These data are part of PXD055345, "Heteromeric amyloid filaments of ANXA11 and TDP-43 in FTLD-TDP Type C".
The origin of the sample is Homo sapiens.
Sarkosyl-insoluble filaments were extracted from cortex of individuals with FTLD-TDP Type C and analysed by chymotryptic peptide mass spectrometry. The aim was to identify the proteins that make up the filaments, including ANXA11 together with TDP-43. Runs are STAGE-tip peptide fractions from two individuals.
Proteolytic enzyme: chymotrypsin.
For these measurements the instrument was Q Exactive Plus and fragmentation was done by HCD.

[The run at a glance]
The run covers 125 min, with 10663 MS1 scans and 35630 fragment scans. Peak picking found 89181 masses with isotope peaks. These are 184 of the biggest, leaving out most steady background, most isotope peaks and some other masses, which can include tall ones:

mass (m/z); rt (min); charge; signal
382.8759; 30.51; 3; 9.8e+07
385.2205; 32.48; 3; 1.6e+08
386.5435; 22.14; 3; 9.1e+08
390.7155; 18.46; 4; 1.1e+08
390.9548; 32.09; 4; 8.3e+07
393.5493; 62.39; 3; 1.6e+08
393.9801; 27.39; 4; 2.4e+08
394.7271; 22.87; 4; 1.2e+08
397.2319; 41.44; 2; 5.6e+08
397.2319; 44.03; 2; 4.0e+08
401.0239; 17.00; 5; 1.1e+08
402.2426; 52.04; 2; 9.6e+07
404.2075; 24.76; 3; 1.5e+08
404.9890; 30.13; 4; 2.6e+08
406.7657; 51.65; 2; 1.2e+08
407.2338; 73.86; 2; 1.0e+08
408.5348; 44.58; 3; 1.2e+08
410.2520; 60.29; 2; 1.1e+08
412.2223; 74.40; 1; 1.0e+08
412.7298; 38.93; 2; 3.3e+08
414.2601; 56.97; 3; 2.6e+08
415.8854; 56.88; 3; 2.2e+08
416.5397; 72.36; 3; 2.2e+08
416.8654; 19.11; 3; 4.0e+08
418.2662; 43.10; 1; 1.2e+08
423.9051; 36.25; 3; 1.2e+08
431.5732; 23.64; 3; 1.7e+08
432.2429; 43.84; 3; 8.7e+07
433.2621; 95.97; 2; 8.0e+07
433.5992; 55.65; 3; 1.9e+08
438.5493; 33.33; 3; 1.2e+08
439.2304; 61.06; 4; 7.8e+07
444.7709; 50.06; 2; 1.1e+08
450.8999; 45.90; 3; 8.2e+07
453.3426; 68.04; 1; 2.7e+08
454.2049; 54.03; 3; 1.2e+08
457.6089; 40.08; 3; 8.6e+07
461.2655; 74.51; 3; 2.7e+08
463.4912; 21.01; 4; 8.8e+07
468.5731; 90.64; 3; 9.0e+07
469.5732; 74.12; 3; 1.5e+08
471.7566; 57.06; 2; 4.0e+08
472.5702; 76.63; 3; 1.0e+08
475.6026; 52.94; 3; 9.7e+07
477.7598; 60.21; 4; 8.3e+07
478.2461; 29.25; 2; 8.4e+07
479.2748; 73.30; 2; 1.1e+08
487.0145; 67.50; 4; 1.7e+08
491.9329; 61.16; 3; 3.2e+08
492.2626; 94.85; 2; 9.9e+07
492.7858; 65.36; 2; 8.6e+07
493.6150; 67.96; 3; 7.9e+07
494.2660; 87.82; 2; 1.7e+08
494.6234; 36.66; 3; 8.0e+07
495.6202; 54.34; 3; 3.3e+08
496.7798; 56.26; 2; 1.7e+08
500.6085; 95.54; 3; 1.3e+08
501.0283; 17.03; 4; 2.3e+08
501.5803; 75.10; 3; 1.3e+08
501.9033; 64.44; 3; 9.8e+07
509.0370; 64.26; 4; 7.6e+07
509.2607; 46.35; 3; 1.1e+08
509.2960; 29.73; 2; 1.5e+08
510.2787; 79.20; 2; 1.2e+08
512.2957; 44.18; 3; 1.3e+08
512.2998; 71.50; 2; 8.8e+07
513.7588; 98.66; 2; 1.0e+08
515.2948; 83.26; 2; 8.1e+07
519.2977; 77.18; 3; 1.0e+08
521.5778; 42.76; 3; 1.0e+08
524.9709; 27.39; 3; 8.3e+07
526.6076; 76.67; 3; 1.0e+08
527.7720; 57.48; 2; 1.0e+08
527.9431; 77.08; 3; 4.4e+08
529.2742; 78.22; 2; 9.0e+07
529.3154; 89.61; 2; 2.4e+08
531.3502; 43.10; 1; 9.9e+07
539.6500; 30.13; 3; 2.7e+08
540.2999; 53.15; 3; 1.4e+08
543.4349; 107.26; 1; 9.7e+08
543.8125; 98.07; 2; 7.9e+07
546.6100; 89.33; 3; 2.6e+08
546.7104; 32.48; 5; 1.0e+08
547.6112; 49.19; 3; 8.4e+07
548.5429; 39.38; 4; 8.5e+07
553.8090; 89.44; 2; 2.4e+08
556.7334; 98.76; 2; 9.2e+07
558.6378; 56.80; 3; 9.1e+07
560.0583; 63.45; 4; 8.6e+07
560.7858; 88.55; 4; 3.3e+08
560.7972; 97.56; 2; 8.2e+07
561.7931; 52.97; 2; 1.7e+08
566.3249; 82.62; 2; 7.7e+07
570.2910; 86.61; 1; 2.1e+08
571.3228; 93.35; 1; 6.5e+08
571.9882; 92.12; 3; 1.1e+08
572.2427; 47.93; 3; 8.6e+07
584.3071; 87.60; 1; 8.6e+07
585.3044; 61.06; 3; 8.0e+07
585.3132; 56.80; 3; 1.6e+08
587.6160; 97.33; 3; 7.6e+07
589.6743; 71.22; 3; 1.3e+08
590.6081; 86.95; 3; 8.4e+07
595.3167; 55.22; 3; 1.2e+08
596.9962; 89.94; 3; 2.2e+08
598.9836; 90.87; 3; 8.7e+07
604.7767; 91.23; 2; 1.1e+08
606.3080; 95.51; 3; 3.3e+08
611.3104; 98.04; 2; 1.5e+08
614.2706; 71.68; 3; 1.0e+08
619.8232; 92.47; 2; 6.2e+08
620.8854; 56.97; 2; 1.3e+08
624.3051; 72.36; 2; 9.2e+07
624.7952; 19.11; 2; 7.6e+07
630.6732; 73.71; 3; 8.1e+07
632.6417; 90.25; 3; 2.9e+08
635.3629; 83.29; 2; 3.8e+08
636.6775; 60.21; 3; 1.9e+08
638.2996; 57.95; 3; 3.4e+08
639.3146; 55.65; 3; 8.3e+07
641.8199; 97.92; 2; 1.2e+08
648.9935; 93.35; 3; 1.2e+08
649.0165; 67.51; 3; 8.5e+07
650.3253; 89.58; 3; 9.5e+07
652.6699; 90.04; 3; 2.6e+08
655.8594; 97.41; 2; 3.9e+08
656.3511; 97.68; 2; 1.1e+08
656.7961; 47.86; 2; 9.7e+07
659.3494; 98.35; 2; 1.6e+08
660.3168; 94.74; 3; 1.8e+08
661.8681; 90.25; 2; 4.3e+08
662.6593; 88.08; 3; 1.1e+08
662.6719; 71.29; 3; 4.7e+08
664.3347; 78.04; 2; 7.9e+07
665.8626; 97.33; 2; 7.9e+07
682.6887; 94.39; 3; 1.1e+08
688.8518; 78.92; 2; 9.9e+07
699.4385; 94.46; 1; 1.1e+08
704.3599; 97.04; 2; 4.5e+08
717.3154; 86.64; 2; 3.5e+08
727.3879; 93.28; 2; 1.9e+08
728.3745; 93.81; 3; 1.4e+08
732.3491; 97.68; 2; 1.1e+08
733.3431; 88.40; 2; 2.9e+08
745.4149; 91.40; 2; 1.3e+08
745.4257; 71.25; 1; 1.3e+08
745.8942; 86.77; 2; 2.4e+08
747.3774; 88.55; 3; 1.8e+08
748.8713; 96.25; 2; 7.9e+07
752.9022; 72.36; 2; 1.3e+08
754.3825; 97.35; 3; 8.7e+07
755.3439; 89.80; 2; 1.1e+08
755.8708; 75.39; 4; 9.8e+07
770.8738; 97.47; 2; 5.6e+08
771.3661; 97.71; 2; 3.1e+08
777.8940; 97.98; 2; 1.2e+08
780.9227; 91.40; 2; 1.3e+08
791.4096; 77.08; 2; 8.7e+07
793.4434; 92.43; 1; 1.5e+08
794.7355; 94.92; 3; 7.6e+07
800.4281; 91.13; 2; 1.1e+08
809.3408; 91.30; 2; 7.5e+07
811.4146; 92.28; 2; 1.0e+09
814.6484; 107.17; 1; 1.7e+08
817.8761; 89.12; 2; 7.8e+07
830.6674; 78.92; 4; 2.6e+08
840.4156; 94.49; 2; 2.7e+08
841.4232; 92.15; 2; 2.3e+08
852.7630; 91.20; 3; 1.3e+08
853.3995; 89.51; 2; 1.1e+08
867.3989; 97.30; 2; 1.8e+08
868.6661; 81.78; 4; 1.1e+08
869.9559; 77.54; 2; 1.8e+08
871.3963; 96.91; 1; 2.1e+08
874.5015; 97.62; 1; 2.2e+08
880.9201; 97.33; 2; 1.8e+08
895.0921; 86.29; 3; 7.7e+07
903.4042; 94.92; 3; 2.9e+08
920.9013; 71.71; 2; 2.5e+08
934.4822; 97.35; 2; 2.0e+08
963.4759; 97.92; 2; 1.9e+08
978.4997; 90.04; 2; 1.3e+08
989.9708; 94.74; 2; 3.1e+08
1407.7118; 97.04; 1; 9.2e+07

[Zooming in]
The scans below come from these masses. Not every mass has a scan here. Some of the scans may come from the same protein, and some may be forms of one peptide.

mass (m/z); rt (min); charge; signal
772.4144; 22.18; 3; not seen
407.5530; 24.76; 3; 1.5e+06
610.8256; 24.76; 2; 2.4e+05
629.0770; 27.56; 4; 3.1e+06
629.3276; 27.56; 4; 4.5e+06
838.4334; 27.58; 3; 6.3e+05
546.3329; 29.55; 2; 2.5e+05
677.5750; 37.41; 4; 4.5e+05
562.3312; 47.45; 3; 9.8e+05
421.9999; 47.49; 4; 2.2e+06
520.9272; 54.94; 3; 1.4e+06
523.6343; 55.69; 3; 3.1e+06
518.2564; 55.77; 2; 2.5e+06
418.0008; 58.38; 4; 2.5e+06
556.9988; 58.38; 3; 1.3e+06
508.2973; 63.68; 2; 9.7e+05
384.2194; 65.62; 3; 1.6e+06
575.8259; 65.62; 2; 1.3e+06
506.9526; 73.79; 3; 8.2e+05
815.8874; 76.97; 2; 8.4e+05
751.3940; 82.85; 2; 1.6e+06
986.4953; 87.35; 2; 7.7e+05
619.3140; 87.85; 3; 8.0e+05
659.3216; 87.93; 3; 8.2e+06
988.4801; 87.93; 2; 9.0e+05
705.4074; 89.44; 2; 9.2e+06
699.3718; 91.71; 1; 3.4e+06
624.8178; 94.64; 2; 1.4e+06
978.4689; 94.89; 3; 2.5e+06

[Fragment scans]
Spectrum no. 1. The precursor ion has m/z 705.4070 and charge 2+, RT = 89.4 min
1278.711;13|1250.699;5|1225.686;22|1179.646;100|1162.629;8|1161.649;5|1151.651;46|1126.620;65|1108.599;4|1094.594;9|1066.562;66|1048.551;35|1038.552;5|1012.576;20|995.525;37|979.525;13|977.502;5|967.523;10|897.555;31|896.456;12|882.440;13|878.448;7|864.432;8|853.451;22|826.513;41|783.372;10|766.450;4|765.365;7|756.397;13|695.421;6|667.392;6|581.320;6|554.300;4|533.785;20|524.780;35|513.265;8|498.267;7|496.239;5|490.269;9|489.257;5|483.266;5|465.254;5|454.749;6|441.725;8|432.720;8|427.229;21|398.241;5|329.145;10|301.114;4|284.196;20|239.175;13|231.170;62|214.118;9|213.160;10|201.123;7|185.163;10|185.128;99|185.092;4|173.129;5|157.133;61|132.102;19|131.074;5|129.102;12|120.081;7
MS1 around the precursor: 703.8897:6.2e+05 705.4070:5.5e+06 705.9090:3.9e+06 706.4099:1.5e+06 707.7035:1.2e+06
Top hit: ALVNDAPRAASIVL
Confidence in the match: high
Assigned peaks: {"132.102": "y1", "157.133": "a2", "173.129": "int SI-CO", "185.128": "b2", "201.123": "int SI", "213.160": "y2-H2O", "214.118": "int VN", "231.170": "y2", "284.196": "b3", "301.114": "int NDA", "329.145": "int VND", "398.241": "b4", "454.749": "b9 2+", "483.266": "int PRAAS", "490.269": "b10 2+", "496.239": "b5-NH3", "513.265": "b5", "524.780": "b11-H2O 2+", "533.785": "b11 2+", "581.320": "b12-H2O 2+", "826.513": "y8", "897.555": "y9", "979.525": "b10", "1012.576": "y10", "1048.551": "b11-H2O", "1066.562": "b11", "1108.599": "y11-H2O", "1126.620": "y11", "1151.651": "a12", "1162.629": "b12-NH3", "1179.646": "b12", "1225.686": "y12", "1278.711": "b13"}

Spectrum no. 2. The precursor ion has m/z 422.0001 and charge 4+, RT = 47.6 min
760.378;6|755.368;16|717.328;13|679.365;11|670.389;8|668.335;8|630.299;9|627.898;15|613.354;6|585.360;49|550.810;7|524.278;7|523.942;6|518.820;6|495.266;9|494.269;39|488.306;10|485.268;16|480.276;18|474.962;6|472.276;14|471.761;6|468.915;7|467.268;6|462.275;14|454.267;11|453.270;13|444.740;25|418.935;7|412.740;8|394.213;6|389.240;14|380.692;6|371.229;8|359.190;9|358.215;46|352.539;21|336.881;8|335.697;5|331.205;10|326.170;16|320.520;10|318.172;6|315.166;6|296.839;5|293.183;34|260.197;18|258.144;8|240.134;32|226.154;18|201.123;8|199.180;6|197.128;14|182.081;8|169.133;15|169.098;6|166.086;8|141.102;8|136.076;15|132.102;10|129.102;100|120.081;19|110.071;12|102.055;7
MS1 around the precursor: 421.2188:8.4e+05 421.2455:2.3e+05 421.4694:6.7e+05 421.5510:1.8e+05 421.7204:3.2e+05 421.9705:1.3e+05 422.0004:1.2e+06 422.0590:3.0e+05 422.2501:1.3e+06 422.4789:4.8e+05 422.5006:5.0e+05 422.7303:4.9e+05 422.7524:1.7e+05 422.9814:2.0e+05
Top hit: KRM(+15.99)NVDKVIPVEKL
Confidence in the match: high
Assigned peaks: {"102.055": "imm. E", "132.102": "y1", "260.197": "y2", "293.183": "y5 2+", "326.170": "int PVE", "371.229": "y3-H2O", "380.692": "b6 2+", "389.240": "y3", "444.740": "b7 2+", "454.267": "int PVEK", "485.268": "b8-H2O 2+", "488.306": "y4", "494.269": "b8 2+", "550.810": "b9 2+", "585.360": "y5", "760.378": "b6"}

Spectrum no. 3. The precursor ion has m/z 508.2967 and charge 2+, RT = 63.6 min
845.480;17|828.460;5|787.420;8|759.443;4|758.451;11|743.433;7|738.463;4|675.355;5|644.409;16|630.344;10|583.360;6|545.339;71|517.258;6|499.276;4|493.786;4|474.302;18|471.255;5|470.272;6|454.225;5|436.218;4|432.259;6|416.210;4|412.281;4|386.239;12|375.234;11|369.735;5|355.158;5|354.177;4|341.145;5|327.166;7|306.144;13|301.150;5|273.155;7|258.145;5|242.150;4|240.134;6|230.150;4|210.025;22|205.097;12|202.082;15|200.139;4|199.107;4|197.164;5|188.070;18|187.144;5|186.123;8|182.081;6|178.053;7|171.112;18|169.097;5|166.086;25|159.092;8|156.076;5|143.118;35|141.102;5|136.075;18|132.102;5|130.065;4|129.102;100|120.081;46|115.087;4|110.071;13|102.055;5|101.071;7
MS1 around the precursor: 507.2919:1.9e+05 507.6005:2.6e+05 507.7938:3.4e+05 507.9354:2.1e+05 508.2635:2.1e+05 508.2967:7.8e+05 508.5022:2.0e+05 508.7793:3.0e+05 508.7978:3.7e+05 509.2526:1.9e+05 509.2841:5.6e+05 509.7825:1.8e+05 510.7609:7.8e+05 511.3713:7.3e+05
Top hit: GLSNVAVSRL
Confidence in the match: high
Assigned peaks: {"132.102": "y1", "143.118": "a2", "171.112": "b2", "230.150": "a3", "240.134": "b3-H2O", "258.145": "b3", "301.150": "int SNV", "354.177": "b4-H2O", "355.158": "b4-NH3", "375.234": "y3", "454.225": "b5-NH3", "471.255": "b5", "474.302": "y4", "545.339": "y5", "644.409": "y6", "758.451": "y7", "828.460": "y8-NH3", "845.480": "y8"}

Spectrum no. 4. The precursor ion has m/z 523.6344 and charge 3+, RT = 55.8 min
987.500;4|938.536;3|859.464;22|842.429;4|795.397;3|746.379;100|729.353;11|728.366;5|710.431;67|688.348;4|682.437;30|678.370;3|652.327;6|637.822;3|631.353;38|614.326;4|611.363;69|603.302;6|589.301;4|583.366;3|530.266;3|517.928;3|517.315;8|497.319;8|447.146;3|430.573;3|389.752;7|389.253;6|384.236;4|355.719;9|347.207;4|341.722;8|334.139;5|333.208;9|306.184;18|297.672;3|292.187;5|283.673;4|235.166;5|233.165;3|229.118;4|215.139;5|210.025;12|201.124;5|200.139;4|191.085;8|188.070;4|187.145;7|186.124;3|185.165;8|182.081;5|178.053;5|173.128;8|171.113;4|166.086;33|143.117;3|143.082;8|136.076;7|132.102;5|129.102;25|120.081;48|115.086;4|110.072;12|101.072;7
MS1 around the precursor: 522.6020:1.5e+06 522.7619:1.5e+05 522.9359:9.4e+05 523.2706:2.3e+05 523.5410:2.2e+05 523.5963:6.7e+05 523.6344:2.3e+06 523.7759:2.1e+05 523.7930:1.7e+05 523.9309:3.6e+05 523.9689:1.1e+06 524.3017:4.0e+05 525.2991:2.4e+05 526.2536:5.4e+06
Top hit: VRQLNVIDNQRTL
Confidence in the match: high
Assigned peaks: {"101.072": "imm. Q", "120.081": "b2-NH3 2+", "132.102": "y1", "186.124": "y3-H2O 2+", "201.124": "int ID-CO", "215.139": "y2-H2O", "229.118": "int ID", "297.672": "b5-NH3 2+", "306.184": "b5 2+", "347.207": "b6-NH3 2+", "355.719": "b6 2+", "384.236": "b3", "389.253": "y3", "497.319": "b4", "517.315": "y4", "583.366": "a5", "611.363": "b5", "614.326": "y5-NH3", "631.353": "y5", "682.437": "a6", "710.431": "b6", "728.366": "y6-H2O", "729.353": "y6-NH3", "746.379": "y6", "859.464": "y7", "938.536": "b8"}

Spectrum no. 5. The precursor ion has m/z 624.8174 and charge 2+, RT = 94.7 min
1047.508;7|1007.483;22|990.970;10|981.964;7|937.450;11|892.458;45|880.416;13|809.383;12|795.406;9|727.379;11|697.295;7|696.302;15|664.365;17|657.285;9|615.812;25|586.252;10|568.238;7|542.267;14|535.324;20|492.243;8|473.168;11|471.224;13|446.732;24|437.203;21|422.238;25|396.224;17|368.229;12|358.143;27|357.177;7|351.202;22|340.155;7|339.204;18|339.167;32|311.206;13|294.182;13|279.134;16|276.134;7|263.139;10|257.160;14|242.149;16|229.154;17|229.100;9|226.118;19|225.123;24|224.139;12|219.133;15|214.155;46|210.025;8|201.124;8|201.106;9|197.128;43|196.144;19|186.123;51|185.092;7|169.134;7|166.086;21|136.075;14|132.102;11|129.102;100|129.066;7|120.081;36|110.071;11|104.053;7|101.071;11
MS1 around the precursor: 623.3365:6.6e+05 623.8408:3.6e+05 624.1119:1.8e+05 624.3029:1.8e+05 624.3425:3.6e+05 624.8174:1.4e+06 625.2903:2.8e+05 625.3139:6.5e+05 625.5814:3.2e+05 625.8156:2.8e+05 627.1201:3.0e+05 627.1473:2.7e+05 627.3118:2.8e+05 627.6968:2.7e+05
Top hit: QLDPMELAGKF
Confidence in the match: high
Assigned peaks: {"101.071": "a1", "104.053": "imm. M", "120.081": "imm. F", "129.066": "int AG", "166.086": "y1", "186.123": "int GK", "201.106": "int PM-CO", "214.155": "a2", "224.139": "b2-H2O", "225.123": "b2-NH3", "229.100": "int PM", "242.149": "b2", "257.160": "int AGK", "294.182": "y2", "339.167": "b3-H2O", "351.202": "y3", "357.177": "b3", "358.143": "int PME", "422.238": "y4", "437.203": "b4-NH3", "446.732": "y8 2+", "471.224": "int PMEL", "473.168": "int DPME", "535.324": "y5", "542.267": "int PMELA", "568.238": "b5-NH3", "615.812": "parent-H2O 2+", "664.365": "y6", "696.302": "b6-H2O", "795.406": "y7", "809.383": "b7-H2O", "880.416": "b8-H2O", "892.458": "y8", "937.450": "b9-H2O", "1007.483": "y9"}

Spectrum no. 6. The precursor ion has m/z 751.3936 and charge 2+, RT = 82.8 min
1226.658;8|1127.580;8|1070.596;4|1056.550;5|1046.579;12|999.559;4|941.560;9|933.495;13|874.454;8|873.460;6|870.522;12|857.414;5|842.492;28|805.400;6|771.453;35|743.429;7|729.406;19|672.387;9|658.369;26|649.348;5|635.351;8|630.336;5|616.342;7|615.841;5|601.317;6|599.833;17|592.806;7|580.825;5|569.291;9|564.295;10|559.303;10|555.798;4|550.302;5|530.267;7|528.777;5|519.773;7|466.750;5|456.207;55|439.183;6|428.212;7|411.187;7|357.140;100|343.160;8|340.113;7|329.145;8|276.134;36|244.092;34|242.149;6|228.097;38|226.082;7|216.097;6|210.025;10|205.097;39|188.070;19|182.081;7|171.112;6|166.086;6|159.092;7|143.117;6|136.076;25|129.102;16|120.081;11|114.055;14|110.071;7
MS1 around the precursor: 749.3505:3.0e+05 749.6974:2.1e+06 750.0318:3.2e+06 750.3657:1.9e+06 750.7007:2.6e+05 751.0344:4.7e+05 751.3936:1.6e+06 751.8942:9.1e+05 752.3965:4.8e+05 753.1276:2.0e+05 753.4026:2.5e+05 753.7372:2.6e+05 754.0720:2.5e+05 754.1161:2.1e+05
Top hit: (+42.01)-ANEVIKC(+57.02)KAAVAW
Confidence in the match: high
Assigned peaks: {"114.055": "b1", "143.117": "int AV-CO", "159.092": "imm. W", "171.112": "int AV", "205.097": "y1", "216.097": "int NE-CO", "226.082": "int NE-H2O", "228.097": "b2", "242.149": "int AAV", "244.092": "int NE", "276.134": "y2", "329.145": "a3", "340.113": "b3-NH3", "343.160": "int NEV", "357.140": "b3", "428.212": "a4", "439.183": "b4-NH3", "456.207": "b4", "519.773": "b9-H2O 2+", "528.777": "b9 2+", "564.295": "b10 2+", "569.291": "b5", "649.348": "b12 2+", "805.400": "y7", "857.414": "b7", "933.495": "y8", "1046.579": "y9", "1056.550": "b9", "1127.580": "b10", "1226.658": "b11"}

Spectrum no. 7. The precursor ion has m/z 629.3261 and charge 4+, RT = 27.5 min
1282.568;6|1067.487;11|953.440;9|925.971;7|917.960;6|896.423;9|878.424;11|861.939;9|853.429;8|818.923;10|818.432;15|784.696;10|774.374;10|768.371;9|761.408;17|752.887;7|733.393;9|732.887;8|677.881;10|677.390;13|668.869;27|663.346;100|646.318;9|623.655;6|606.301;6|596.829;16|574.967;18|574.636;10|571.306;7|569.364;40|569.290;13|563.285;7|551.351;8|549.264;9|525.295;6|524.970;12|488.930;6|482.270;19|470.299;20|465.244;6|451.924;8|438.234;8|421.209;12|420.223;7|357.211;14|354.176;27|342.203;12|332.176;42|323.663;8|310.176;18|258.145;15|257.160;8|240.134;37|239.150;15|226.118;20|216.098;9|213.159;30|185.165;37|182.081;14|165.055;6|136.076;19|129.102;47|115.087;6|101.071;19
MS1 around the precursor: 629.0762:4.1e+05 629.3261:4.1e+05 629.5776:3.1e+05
Top hit: VLEKVPAGNRASNQGNSQPQQKY via the M+1 peak
Confidence in the match: high
Assigned peaks: {"101.071": "imm. Q", "136.076": "imm. Y", "182.081": "y1", "185.165": "a2", "213.159": "b2", "216.098": "int SQ", "226.118": "int QP", "240.134": "int EK-H2O", "257.160": "int QK", "258.145": "int EK", "310.176": "y2", "323.663": "y5-NH3 2+", "332.176": "y5 2+", "342.203": "b3", "354.176": "int QPQ", "357.211": "int EKV", "420.223": "y3-H2O", "421.209": "y3-NH3", "438.234": "y3", "470.299": "b4", "482.270": "int PQQK", "488.930": "b14 3+", "549.264": "y4-NH3", "551.351": "b5-H2O", "569.364": "b5", "574.967": "b17 3+", "646.318": "y5-NH3", "663.346": "y5", "668.869": "b13 2+", "732.887": "b14 2+", "733.393": "b14 2+ iso1", "752.887": "b15-NH3 2+", "761.408": "b15 2+", "774.374": "y6-NH3", "818.432": "b16 2+", "853.429": "b17-NH3 2+", "861.939": "b17 2+", "878.424": "y7", "925.971": "b18 2+"}

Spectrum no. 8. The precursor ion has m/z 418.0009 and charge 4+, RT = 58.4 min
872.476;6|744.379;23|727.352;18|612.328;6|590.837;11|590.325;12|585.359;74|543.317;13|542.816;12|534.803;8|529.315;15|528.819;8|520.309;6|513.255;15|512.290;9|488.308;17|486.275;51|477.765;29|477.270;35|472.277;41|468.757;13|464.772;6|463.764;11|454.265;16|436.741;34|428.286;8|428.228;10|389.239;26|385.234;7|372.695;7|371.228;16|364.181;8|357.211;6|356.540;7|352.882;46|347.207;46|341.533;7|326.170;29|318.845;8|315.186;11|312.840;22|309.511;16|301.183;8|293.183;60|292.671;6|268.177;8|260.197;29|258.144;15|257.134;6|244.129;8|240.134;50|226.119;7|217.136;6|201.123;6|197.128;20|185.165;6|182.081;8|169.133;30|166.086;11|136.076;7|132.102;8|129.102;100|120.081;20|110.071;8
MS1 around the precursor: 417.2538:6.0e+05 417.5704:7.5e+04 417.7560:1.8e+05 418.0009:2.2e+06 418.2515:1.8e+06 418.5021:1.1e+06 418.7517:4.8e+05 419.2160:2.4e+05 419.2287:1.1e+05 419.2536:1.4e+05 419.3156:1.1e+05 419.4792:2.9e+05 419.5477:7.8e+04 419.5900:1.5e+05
Compared with scan 2, this peptide measures about 16.00 Da lighter. The peaks in common include that scan's y1, y2, y3, y4, y5 and y5 2+. Shifted by that mass, divided by the ion's charge: scan 2's b6 to 744.379, b6 2+ to 372.695, b7 2+ to 436.741, b8 2+ to 486.275, b9 2+ to 542.816.
Top hit: KRMNVDKVIPVEKL
Confidence in the match: high
Assigned peaks: {"132.102": "y1", "169.133": "int PV-CO", "197.128": "int PV", "240.134": "int EK-H2O", "244.129": "int DK", "257.134": "b4-NH3 2+", "258.144": "int EK", "260.197": "y2", "268.177": "b2-NH3", "293.183": "y5 2+", "326.170": "int PVE", "357.211": "int VEK", "364.181": "b6-NH3 2+", "371.228": "y3-H2O", "372.695": "b6 2+", "389.239": "y3", "428.228": "b7-NH3 2+", "436.741": "b7 2+", "454.265": "int PVEK", "477.270": "b8-H2O 2+", "477.765": "b8-NH3 2+", "486.275": "b8 2+", "488.308": "y4", "513.255": "b4-NH3", "542.816": "b9 2+", "543.317": "b9 2+ iso1", "585.359": "y5", "612.328": "b5-NH3", "727.352": "b6-NH3", "744.379": "b6", "872.476": "b7"}

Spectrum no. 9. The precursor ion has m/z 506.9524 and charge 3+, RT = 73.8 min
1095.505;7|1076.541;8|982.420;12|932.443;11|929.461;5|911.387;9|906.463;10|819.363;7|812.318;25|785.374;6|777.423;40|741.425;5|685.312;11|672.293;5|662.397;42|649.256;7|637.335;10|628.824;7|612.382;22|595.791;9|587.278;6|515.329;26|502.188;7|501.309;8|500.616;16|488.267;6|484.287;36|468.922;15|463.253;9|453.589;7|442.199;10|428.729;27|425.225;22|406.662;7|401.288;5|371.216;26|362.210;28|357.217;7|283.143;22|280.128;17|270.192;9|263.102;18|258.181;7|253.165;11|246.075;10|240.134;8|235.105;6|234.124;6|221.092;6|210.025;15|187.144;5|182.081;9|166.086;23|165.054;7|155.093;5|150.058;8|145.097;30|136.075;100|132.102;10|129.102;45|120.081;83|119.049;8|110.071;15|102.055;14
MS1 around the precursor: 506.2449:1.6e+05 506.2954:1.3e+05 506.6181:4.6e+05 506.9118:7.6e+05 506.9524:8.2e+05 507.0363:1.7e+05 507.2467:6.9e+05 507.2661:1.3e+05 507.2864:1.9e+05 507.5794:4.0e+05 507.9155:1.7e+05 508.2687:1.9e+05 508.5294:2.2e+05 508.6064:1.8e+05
Top hit: LRVDKEDFNRIL via the M+1 peak
Confidence in the match: high
Assigned peaks: {"102.055": "imm. E", "120.081": "imm. F", "132.102": "y1", "235.105": "int DF-CO", "253.165": "b2-NH3", "263.102": "int DF", "270.192": "b2", "362.210": "b6-H2O 2+", "371.216": "b6 2+", "401.288": "y3", "428.729": "b7 2+", "468.922": "y11 3+", "484.287": "b4", "500.616": "parent-H2O 3+", "515.329": "y4", "612.382": "b5", "628.824": "b10-NH3 2+", "637.335": "b10 2+", "662.397": "y5", "741.425": "b6", "777.423": "y6", "906.463": "y7"}

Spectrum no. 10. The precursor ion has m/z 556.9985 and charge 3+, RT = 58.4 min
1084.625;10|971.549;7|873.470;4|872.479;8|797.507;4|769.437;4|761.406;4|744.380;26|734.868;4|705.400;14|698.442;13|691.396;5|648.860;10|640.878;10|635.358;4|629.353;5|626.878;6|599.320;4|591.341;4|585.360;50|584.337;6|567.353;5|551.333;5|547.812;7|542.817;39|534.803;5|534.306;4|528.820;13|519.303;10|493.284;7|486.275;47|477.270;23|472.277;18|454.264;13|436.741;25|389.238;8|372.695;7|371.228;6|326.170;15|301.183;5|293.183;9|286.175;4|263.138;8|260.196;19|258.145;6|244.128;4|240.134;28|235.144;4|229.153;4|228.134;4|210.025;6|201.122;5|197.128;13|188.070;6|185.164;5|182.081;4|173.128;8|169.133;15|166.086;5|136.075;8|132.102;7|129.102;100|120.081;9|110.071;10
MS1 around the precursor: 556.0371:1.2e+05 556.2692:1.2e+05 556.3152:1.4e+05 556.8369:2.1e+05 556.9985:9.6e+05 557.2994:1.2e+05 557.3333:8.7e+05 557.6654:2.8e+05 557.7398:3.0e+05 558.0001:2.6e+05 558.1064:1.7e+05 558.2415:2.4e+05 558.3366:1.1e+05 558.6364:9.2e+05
Same neutral mass as scan 8, at another charge and at about the same time. Recurring here: that scan's b7 2+, b8 2+, b9 2+, y1, y2, y3, y5 and y5 2+.
Top hit: KRMNVDKVIPVEKL
Confidence in the match: high
Assigned peaks: {"132.102": "y1", "169.133": "int PV-CO", "197.128": "int PV", "240.134": "int EK-H2O", "244.128": "int DK", "258.145": "int EK", "260.196": "y2", "293.183": "y5 2+", "326.170": "int PVE", "371.228": "y3-H2O", "372.695": "b6 2+", "389.238": "y3", "436.741": "b7 2+", "454.264": "int PVEK", "477.270": "b8-H2O 2+", "486.275": "b8 2+", "534.306": "b9-NH3 2+", "534.803": "b9-NH3 2+ iso1", "542.817": "b9 2+", "567.353": "y5-H2O", "585.360": "y5", "591.341": "b10 2+", "629.353": "b5", "640.878": "b11 2+", "698.442": "y6", "705.400": "b12 2+", "744.380": "b6", "797.507": "y7", "872.479": "b7", "971.549": "b8", "1084.625": "b9"}

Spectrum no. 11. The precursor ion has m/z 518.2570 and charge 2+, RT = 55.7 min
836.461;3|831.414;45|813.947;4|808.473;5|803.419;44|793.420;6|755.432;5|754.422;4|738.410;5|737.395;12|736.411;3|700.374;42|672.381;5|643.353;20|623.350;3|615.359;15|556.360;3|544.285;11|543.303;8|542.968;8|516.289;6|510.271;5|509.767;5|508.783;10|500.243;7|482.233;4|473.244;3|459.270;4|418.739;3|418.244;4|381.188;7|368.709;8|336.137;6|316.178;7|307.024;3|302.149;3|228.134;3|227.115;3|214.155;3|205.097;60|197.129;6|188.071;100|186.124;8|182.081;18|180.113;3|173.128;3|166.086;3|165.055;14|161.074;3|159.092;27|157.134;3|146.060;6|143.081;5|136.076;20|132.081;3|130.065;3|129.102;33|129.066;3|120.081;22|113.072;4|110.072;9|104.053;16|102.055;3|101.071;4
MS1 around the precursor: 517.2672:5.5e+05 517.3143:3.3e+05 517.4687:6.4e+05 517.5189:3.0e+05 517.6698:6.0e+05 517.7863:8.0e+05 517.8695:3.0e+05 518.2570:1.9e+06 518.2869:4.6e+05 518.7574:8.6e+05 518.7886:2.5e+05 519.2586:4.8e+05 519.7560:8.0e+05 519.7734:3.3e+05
Top hit: SRTQAVGMW
Confidence in the match: high
Assigned peaks: {"101.071": "imm. Q", "104.053": "imm. M", "159.092": "imm. W", "205.097": "y1", "227.115": "b2-NH3", "228.134": "int AVG", "336.137": "y2", "473.244": "b4", "516.289": "a5", "544.285": "b5", "615.359": "a6", "643.353": "b6", "672.381": "a7", "700.374": "b7", "803.419": "a8", "831.414": "b8"}

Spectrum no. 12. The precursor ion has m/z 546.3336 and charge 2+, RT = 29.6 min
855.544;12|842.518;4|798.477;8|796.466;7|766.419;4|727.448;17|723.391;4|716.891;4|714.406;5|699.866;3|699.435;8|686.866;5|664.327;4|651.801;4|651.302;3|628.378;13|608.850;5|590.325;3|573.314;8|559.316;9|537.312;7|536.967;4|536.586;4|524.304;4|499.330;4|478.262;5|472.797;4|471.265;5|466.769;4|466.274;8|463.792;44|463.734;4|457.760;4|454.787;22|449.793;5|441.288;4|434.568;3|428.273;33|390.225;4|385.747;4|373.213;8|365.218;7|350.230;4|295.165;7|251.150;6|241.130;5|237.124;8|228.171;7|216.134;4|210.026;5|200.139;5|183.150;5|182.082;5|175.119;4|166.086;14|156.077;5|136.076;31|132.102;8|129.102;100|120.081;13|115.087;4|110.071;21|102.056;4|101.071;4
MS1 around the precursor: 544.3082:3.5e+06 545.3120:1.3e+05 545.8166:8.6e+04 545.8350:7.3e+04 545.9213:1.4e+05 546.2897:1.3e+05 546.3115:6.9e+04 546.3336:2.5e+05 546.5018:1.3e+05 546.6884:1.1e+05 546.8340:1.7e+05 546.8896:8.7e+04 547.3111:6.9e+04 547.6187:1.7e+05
Top hit: TRLKEVKAF
Confidence in the match: high
Assigned peaks: {"102.056": "imm. E", "120.081": "imm. F", "166.086": "y1", "237.124": "y2", "241.130": "b2-NH3", "365.218": "y3", "428.273": "b7 2+", "454.787": "b8-H2O 2+", "463.792": "b8 2+", "499.330": "b4", "628.378": "b5", "727.448": "b6", "855.544": "b7"}

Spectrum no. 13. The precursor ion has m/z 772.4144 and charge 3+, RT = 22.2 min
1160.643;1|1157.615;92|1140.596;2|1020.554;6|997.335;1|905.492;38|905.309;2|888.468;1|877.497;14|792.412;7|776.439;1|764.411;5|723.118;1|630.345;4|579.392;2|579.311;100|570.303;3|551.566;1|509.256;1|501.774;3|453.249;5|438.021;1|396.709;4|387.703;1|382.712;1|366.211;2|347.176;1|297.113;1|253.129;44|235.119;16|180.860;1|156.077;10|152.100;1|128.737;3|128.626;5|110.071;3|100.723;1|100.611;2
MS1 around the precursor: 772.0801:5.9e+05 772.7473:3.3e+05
Top hit: no reliable match

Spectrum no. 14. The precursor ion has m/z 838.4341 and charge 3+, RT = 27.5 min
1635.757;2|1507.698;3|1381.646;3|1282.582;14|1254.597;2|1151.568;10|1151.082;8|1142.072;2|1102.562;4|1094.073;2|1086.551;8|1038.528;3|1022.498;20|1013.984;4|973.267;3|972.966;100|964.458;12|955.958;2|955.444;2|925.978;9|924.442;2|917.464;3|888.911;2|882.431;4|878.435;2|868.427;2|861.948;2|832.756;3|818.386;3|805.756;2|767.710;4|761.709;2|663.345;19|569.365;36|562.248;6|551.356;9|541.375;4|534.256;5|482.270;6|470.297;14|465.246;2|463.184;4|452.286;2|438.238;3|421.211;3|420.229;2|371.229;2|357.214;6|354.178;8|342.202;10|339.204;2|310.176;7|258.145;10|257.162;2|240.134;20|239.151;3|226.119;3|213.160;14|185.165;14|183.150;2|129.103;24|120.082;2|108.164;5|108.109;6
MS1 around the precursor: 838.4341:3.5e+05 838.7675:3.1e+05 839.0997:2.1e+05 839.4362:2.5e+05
Top hit: VLEKVPAGNRASNQGNSQPQQKY
Confidence in the match: high
Assigned peaks: {"185.165": "a2", "213.160": "b2", "226.119": "int QP", "240.134": "int EK-H2O", "257.162": "int QK", "258.145": "int EK", "310.176": "y2", "339.204": "int EKV-H2O", "342.202": "b3", "354.178": "int QPQ", "357.214": "int EKV", "371.229": "int LEK", "421.211": "y3-NH3", "438.238": "y3", "452.286": "b4-H2O", "470.297": "b4", "482.270": "int PQQK", "541.375": "a5", "551.356": "b5-H2O", "569.365": "b5", "663.345": "y5", "767.710": "y21 3+", "832.756": "parent-NH3 3+", "861.948": "b17 2+", "878.435": "y7", "917.464": "b18-NH3 2+", "924.442": "y17 2+", "925.978": "b18 2+", "964.458": "y18-NH3 2+", "972.966": "y18 2+", "1013.984": "y19-NH3 2+", "1022.498": "y19 2+", "1038.528": "b20 2+", "1086.551": "y20 2+", "1102.562": "b21 2+", "1142.072": "y21-H2O 2+"}

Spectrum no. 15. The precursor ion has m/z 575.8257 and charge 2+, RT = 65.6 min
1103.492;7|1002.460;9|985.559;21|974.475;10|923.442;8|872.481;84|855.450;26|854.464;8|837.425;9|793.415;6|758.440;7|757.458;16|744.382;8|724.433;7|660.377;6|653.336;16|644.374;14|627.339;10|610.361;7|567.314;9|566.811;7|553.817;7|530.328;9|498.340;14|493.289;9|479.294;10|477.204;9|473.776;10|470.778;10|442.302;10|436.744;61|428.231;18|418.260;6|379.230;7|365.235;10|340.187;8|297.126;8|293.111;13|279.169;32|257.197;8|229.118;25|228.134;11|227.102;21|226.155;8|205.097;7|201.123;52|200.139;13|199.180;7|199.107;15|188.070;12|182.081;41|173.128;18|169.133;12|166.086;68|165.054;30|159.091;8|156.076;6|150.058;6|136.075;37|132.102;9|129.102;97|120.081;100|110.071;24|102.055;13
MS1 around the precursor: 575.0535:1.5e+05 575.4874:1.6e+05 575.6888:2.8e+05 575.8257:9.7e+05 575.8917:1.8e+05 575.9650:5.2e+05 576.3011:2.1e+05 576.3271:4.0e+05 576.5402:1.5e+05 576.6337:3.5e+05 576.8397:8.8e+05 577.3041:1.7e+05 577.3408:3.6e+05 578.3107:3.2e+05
Top hit: KKTTANLDLF
Confidence in the match: high
Assigned peaks: {"120.081": "imm. F", "166.086": "y1", "200.139": "int NL-CO", "201.123": "int LD-CO", "228.134": "int NL", "229.118": "int LD", "257.197": "b2", "279.169": "y2", "379.230": "b7 2+", "428.231": "b8-NH3 2+", "436.744": "b8 2+", "493.289": "b9 2+", "530.328": "b5", "567.314": "parent-NH3 2+", "627.339": "b6-NH3", "644.374": "b6", "757.458": "b7", "793.415": "y7", "854.464": "b8-H2O", "855.450": "b8-NH3", "872.481": "b8", "985.559": "b9"}

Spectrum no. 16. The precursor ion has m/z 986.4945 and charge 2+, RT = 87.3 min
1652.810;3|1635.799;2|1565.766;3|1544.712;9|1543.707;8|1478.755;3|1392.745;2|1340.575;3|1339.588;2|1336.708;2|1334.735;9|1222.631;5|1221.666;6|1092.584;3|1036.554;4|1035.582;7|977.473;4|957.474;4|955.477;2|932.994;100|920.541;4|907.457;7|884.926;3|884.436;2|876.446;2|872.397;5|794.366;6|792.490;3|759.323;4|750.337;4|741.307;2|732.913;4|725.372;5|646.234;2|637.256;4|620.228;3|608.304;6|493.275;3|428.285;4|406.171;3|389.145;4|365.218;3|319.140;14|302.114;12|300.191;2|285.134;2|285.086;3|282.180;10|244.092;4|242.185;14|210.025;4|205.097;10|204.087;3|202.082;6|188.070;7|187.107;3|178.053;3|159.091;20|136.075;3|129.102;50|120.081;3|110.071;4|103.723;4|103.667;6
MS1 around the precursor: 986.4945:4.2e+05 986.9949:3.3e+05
Top hit: VSLKPGPIQN(+0.98)GELGSSSNW via the M+1 peak
Confidence in the match: fairly high
Assigned peaks: {"159.091": "imm. W", "187.107": "b2", "205.097": "y1", "282.180": "b3-H2O", "300.191": "b3", "302.114": "y2-NH3", "319.140": "y2", "365.218": "int PGPI", "389.145": "y3-NH3", "406.171": "y3", "428.285": "b4", "493.275": "int PGPIQ", "608.304": "int PGPIQN(+0.98)", "620.228": "y6-NH3", "637.256": "y6", "750.337": "y7", "792.490": "b8", "884.436": "y17-NH3 2+", "920.541": "b9", "977.473": "parent-NH3 2+", "1035.582": "b10", "1092.584": "b11", "1221.666": "b12", "1334.735": "b13", "1478.755": "b15", "1543.707": "y15", "1544.712": "y15 iso1", "1635.799": "b17-NH3"}

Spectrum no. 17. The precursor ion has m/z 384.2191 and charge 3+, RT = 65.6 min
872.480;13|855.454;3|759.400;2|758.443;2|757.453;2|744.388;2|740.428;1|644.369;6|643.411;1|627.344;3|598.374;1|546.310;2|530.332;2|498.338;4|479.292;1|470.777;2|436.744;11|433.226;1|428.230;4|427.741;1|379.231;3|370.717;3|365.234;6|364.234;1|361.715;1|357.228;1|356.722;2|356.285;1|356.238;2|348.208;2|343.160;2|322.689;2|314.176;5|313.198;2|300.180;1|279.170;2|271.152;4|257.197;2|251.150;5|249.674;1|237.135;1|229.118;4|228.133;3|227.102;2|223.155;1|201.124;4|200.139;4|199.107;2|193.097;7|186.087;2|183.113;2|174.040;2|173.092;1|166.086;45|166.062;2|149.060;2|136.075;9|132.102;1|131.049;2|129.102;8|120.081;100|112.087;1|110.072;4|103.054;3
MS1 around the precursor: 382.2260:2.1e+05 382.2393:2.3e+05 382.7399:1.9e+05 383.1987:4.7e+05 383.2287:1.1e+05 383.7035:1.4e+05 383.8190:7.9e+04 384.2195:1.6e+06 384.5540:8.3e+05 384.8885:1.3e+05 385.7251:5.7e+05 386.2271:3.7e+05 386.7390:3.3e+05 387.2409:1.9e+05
The same neutral mass as scan 15, at another charge and at about the same time. Shared peaks include that scan's b5, b6, b7, b7 2+, b8, b8 2+, y1 and y2.
Top hit: KKTTANLDLF
Confidence in the match: high
Assigned peaks: {"120.081": "imm. F", "129.102": "b2 2+", "166.086": "y1", "173.092": "int TA", "186.087": "int AN", "200.139": "int NL-CO", "201.124": "int LD-CO", "228.133": "int NL", "229.118": "int LD", "257.197": "b2", "279.170": "y2", "314.176": "b6-NH3 2+", "322.689": "b6 2+", "343.160": "int NLD", "370.717": "b7-NH3 2+", "379.231": "b7 2+", "427.741": "b8-H2O 2+", "428.230": "b8-NH3 2+", "436.744": "b8 2+", "530.332": "b5", "627.344": "b6-NH3", "644.369": "b6", "740.428": "b7-NH3", "757.453": "b7", "855.454": "b8-NH3", "872.480": "b8"}

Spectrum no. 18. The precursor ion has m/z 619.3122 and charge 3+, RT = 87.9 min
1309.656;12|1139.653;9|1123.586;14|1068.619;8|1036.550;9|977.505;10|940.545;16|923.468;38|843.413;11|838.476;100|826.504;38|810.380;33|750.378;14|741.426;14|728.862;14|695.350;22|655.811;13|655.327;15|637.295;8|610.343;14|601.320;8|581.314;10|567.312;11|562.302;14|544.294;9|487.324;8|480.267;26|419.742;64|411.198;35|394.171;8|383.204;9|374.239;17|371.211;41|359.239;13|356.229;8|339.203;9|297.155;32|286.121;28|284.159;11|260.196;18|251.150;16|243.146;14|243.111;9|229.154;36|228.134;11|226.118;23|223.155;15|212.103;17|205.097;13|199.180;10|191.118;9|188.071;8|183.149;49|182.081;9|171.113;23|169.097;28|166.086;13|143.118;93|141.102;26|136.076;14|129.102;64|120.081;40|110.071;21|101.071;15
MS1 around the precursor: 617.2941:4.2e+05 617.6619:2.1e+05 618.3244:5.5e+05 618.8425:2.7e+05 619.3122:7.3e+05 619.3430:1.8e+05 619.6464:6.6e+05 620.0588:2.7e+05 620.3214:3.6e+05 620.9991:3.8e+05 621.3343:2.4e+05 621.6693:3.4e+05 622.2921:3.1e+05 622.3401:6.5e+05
Top hit: GIGTAFGESILDNTPRHA
Confidence in the match: high
Assigned peaks: {"110.071": "imm. H", "120.081": "imm. F", "143.118": "a2", "171.113": "b2", "228.134": "b3", "480.267": "y4", "581.314": "y5", "655.327": "y12 2+", "728.862": "y13 2+", "810.380": "y7", "843.413": "y16 2+", "923.468": "y8", "1036.550": "y9", "1123.586": "y10", "1309.656": "y12"}

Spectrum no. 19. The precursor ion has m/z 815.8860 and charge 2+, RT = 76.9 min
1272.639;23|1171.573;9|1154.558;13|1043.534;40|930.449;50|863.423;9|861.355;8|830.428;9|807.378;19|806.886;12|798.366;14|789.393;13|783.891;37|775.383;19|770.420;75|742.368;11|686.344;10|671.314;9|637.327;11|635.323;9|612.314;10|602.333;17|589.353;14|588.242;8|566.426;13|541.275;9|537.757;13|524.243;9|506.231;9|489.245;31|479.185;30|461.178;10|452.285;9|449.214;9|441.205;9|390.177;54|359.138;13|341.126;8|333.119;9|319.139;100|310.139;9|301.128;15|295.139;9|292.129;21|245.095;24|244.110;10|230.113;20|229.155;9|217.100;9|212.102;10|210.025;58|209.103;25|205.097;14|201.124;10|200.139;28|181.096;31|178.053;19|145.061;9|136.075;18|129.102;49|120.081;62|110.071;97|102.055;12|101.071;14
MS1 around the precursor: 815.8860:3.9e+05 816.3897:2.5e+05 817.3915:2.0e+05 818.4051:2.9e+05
Top hit: M(+15.99)PNTQLC(+57.02)PALVAHY
Confidence in the match: high
Assigned peaks: {"101.071": "imm. Q", "110.071": "imm. H", "136.075": "imm. Y", "181.096": "b2-CH4SO", "209.103": "int AH", "212.102": "int PN", "217.100": "a2", "230.113": "int TQ", "245.095": "b2", "295.139": "b3-CH4SO", "301.128": "y2-H2O", "319.139": "y2", "341.126": "b3-H2O", "359.138": "b3", "390.177": "y3", "441.205": "int PNTQ", "452.285": "int PALVA", "489.245": "y4", "524.243": "b5-CH4SO", "588.242": "b5", "602.333": "y5", "637.327": "b6-CH4SO", "742.368": "y13 2+", "770.420": "y7", "783.891": "parent-CH4SO 2+", "806.886": "parent-H2O 2+", "807.378": "parent-NH3 2+", "861.355": "b7", "930.449": "y8", "1043.534": "y9", "1154.558": "y10-NH3", "1272.639": "y11"}

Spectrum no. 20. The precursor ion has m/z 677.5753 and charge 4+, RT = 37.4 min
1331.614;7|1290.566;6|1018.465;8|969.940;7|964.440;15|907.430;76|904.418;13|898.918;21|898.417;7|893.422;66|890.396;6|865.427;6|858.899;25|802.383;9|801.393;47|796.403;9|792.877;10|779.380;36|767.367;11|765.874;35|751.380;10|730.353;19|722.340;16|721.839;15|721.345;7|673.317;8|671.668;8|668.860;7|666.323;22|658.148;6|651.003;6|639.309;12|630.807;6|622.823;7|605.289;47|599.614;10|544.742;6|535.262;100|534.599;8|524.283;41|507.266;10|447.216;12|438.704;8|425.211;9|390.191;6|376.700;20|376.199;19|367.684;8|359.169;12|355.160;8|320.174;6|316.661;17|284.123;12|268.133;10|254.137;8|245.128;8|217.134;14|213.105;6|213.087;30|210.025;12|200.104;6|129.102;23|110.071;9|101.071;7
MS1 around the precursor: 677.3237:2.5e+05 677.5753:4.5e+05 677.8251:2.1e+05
Top hit: YRSQPFNPDAAQANKNHQDVRSY via the M+1 peak
Confidence in the match: high
Assigned peaks: {"101.071": "imm. Q", "110.071": "imm. H", "200.104": "int AQ", "213.087": "int PD", "217.134": "int PF-CO", "245.128": "int PF", "268.133": "b4 2+", "284.123": "int PDA", "316.661": "b5 2+", "320.174": "b2", "355.160": "int PDAA", "359.169": "int PFN", "390.191": "b6 2+", "425.211": "y3", "438.704": "b7-NH3 2+", "447.216": "b7 2+", "507.266": "a4", "524.283": "y4", "534.599": "y14 3+", "535.262": "b4", "544.742": "b9-NH3 2+", "605.289": "y16 3+", "630.807": "y10 2+", "639.309": "y5", "666.323": "y11 2+", "721.345": "y12-H2O 2+", "721.839": "y12-NH3 2+", "722.340": "y12-NH3 2+ iso1", "730.353": "y12 2+", "765.874": "y13 2+", "767.367": "y6", "779.380": "b6", "792.877": "y14-NH3 2+", "801.393": "y14 2+", "858.899": "y15 2+", "865.427": "a7", "893.422": "b7", "898.417": "y16-H2O 2+", "898.918": "y16-NH3 2+", "904.418": "y7", "907.430": "y16 2+", "964.440": "y17 2+", "1018.465": "y8"}

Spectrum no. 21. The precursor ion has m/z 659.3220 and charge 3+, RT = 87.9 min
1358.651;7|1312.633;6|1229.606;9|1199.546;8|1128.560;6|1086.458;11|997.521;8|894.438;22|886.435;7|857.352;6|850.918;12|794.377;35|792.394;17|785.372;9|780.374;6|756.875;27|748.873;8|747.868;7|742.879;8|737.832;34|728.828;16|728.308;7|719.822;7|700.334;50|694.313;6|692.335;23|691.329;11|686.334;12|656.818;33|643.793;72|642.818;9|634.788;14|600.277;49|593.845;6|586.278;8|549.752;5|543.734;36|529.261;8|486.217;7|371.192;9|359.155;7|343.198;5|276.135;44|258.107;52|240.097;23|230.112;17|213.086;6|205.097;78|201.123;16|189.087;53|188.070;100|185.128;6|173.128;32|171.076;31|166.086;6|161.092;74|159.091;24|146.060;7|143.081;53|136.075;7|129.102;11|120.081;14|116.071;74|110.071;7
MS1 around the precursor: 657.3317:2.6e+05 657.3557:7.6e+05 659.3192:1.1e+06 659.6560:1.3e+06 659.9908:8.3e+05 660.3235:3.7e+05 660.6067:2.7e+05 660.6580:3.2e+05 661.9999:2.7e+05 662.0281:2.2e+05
Top hit: STSITQETMSRHDIIAW
Confidence in the match: high
Assigned peaks: {"110.071": "imm. H", "159.091": "imm. W", "161.092": "a2", "171.076": "b2-H2O", "189.087": "b2", "205.097": "y1", "258.107": "b3-H2O", "276.135": "y2", "343.198": "int ITQ", "359.155": "int TQE", "371.192": "b4-H2O", "728.828": "b13-H2O 2+", "737.832": "b13 2+", "785.372": "b14-H2O 2+", "794.377": "b14 2+", "850.918": "b15 2+", "886.435": "b16 2+", "894.438": "y15 2+", "997.521": "y8", "1128.560": "y9", "1229.606": "y10", "1358.651": "y11"}

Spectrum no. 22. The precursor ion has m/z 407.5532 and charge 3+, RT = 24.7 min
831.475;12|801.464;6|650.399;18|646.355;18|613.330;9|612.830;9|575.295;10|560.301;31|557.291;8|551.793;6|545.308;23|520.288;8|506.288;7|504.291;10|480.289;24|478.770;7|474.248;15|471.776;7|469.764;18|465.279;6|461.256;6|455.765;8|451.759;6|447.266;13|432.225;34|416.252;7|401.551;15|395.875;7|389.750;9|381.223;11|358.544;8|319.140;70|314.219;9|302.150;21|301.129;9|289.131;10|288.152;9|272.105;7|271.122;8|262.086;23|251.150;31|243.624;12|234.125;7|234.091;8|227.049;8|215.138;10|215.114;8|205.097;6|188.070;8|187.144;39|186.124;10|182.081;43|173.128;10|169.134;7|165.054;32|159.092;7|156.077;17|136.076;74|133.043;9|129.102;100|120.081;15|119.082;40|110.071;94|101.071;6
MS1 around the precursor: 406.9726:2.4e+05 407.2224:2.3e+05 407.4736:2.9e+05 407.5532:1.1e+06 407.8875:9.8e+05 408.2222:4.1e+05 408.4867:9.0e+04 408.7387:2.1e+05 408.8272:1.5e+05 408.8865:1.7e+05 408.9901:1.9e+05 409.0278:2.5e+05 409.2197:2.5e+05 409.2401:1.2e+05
Top hit: TC(+57.02)KGKTILHY
Confidence in the match: high
Assigned peaks: {"110.071": "imm. H", "133.043": "imm. C(cam)", "136.076": "imm. Y", "182.081": "y1", "186.124": "int KG", "187.144": "int TI-CO", "215.138": "int TI", "234.091": "a2", "251.150": "int LH", "262.086": "b2", "288.152": "b5 2+", "289.131": "int C(+57.02)K", "301.129": "y2-H2O", "314.219": "int KGK", "319.140": "y2", "401.551": "parent-H2O 3+", "432.225": "y3", "451.759": "b8 2+", "465.279": "int TILH", "471.776": "y8-NH3 2+", "474.248": "int C(+57.02)KGK", "480.289": "y8 2+", "520.288": "b9 2+", "545.308": "y4", "551.793": "y9-NH3 2+", "557.291": "b5-H2O", "560.301": "y9 2+", "575.295": "b5", "646.355": "y5", "831.475": "y7"}

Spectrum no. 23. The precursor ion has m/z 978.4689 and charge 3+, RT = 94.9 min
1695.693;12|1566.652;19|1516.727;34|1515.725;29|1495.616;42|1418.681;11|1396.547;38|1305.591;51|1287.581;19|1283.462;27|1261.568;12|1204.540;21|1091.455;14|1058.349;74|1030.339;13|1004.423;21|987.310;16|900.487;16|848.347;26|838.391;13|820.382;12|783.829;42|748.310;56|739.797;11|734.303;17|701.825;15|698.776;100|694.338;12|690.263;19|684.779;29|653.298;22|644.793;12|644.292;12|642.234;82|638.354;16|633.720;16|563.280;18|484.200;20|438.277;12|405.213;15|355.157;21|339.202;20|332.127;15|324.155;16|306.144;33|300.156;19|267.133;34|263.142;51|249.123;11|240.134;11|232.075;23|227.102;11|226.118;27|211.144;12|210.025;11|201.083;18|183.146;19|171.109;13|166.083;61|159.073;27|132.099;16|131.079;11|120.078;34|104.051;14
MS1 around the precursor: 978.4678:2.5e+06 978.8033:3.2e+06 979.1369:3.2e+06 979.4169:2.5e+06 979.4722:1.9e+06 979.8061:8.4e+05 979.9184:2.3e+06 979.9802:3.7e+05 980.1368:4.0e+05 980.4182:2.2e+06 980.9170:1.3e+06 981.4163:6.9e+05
Top hit: AC(+57.02)PREQFDSLTPLPEQEGPTVGTVGTF
Confidence in the match: fairly high
Assigned peaks: {"232.075": "b2", "249.123": "y2-H2O", "267.133": "y2", "306.144": "y3-H2O", "324.155": "y3", "405.213": "y4-H2O", "484.200": "int PEQE", "563.280": "y6-H2O", "644.292": "b11-H2O 2+", "644.793": "b11-H2O 2+ iso1", "653.298": "b11 2+", "694.338": "int PLPEQE", "701.825": "b12 2+", "1004.423": "b8", "1091.455": "b9", "1204.540": "b10", "1287.581": "b11-H2O", "1305.591": "b11", "1418.681": "y14", "1515.725": "b13", "1516.727": "b13 iso1"}

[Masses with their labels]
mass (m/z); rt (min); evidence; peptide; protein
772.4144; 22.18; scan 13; not assigned; -
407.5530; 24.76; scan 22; TC(+57.02)KGKTILHY; ADH5
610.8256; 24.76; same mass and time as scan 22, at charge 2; TC(+57.02)KGKTILHY; ADH5
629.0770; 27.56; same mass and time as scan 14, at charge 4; VLEKVPAGNRASNQGNSQPQQKY; RAPGEF4
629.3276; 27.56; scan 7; VLEKVPAGNRASNQGNSQPQQKY via the M+1 peak; RAPGEF4
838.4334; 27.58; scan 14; VLEKVPAGNRASNQGNSQPQQKY; RAPGEF4
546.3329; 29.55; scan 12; TRLKEVKAF; RAPGEF4
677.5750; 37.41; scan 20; YRSQPFNPDAAQANKNHQDVRSY via the M+1 peak; RAPGEF4
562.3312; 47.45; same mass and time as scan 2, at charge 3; KRM(+15.99)NVDKVIPVEKL; MAPRE2
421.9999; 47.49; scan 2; KRM(+15.99)NVDKVIPVEKL; MAPRE2
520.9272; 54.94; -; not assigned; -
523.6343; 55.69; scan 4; VRQLNVIDNQRTL; RAPGEF4
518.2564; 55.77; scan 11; SRTQAVGMW; RAPGEF4
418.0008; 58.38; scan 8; KRMNVDKVIPVEKL; MAPRE2
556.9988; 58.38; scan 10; KRMNVDKVIPVEKL; MAPRE2
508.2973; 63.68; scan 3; GLSNVAVSRL; RAPGEF4
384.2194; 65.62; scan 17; KKTTANLDLF; RAPGEF4
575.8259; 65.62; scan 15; KKTTANLDLF; RAPGEF4
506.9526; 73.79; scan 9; LRVDKEDFNRIL via the M+1 peak; RAPGEF4
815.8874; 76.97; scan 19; M(+15.99)PNTQLC(+57.02)PALVAHY; RAPGEF4
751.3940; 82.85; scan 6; (+42.01)-ANEVIKC(+57.02)KAAVAW; ADH5
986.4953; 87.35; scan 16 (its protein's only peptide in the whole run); VSLKPGPIQN(+0.98)GELGSSSNW via the M+1 peak; KYAT1 (rests on one peptide)
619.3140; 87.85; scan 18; GIGTAFGESILDNTPRHA; RAPGEF4
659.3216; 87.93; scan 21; STSITQETMSRHDIIAW; MAPRE2
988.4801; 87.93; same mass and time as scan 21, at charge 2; STSITQETMSRHDIIAW; MAPRE2
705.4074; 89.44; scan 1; ALVNDAPRAASIVL; RAPGEF4
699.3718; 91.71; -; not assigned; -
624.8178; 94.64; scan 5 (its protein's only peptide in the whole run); QLDPMELAGKF; KYAT1 (rests on one peptide)
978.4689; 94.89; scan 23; AC(+57.02)PREQFDSLTPLPEQEGPTVGTVGTF; RAPGEF4

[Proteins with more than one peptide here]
- Scans 1, 3, 4, 7, 9, 11, 12, 14, 15, 17, 18, 19, 20 and 23: 12 peptides of Rap guanine nucleotide exchange factor 4 (RAPGEF4, Q8WZA2). These scans cover residues 36-44, 108-125, 254-262, 425-438, 446-457, 476-498, 541-554, 742-768, 807-816, 869-878 and 964-999 of its 1011 residues.
- Scans 2, 8, 10 and 21: 2 peptides of Microtubule-associated protein RP/EB family member 2 (MAPRE2, Q15555). These scans cover residues 50-66 and 126-139 of its 327 residues.
- Scans 5 and 16: 2 peptides of Kynurenine--oxoglutarate transaminase 1 (KYAT1, Q16773). These scans cover residues 142-171 of its 422 residues.
- Scans 6 and 22: 2 peptides of Alcohol dehydrogenase class-3 (ADH5, P11766). These scans cover residues 2-14 and 131-140 of its 374 residues.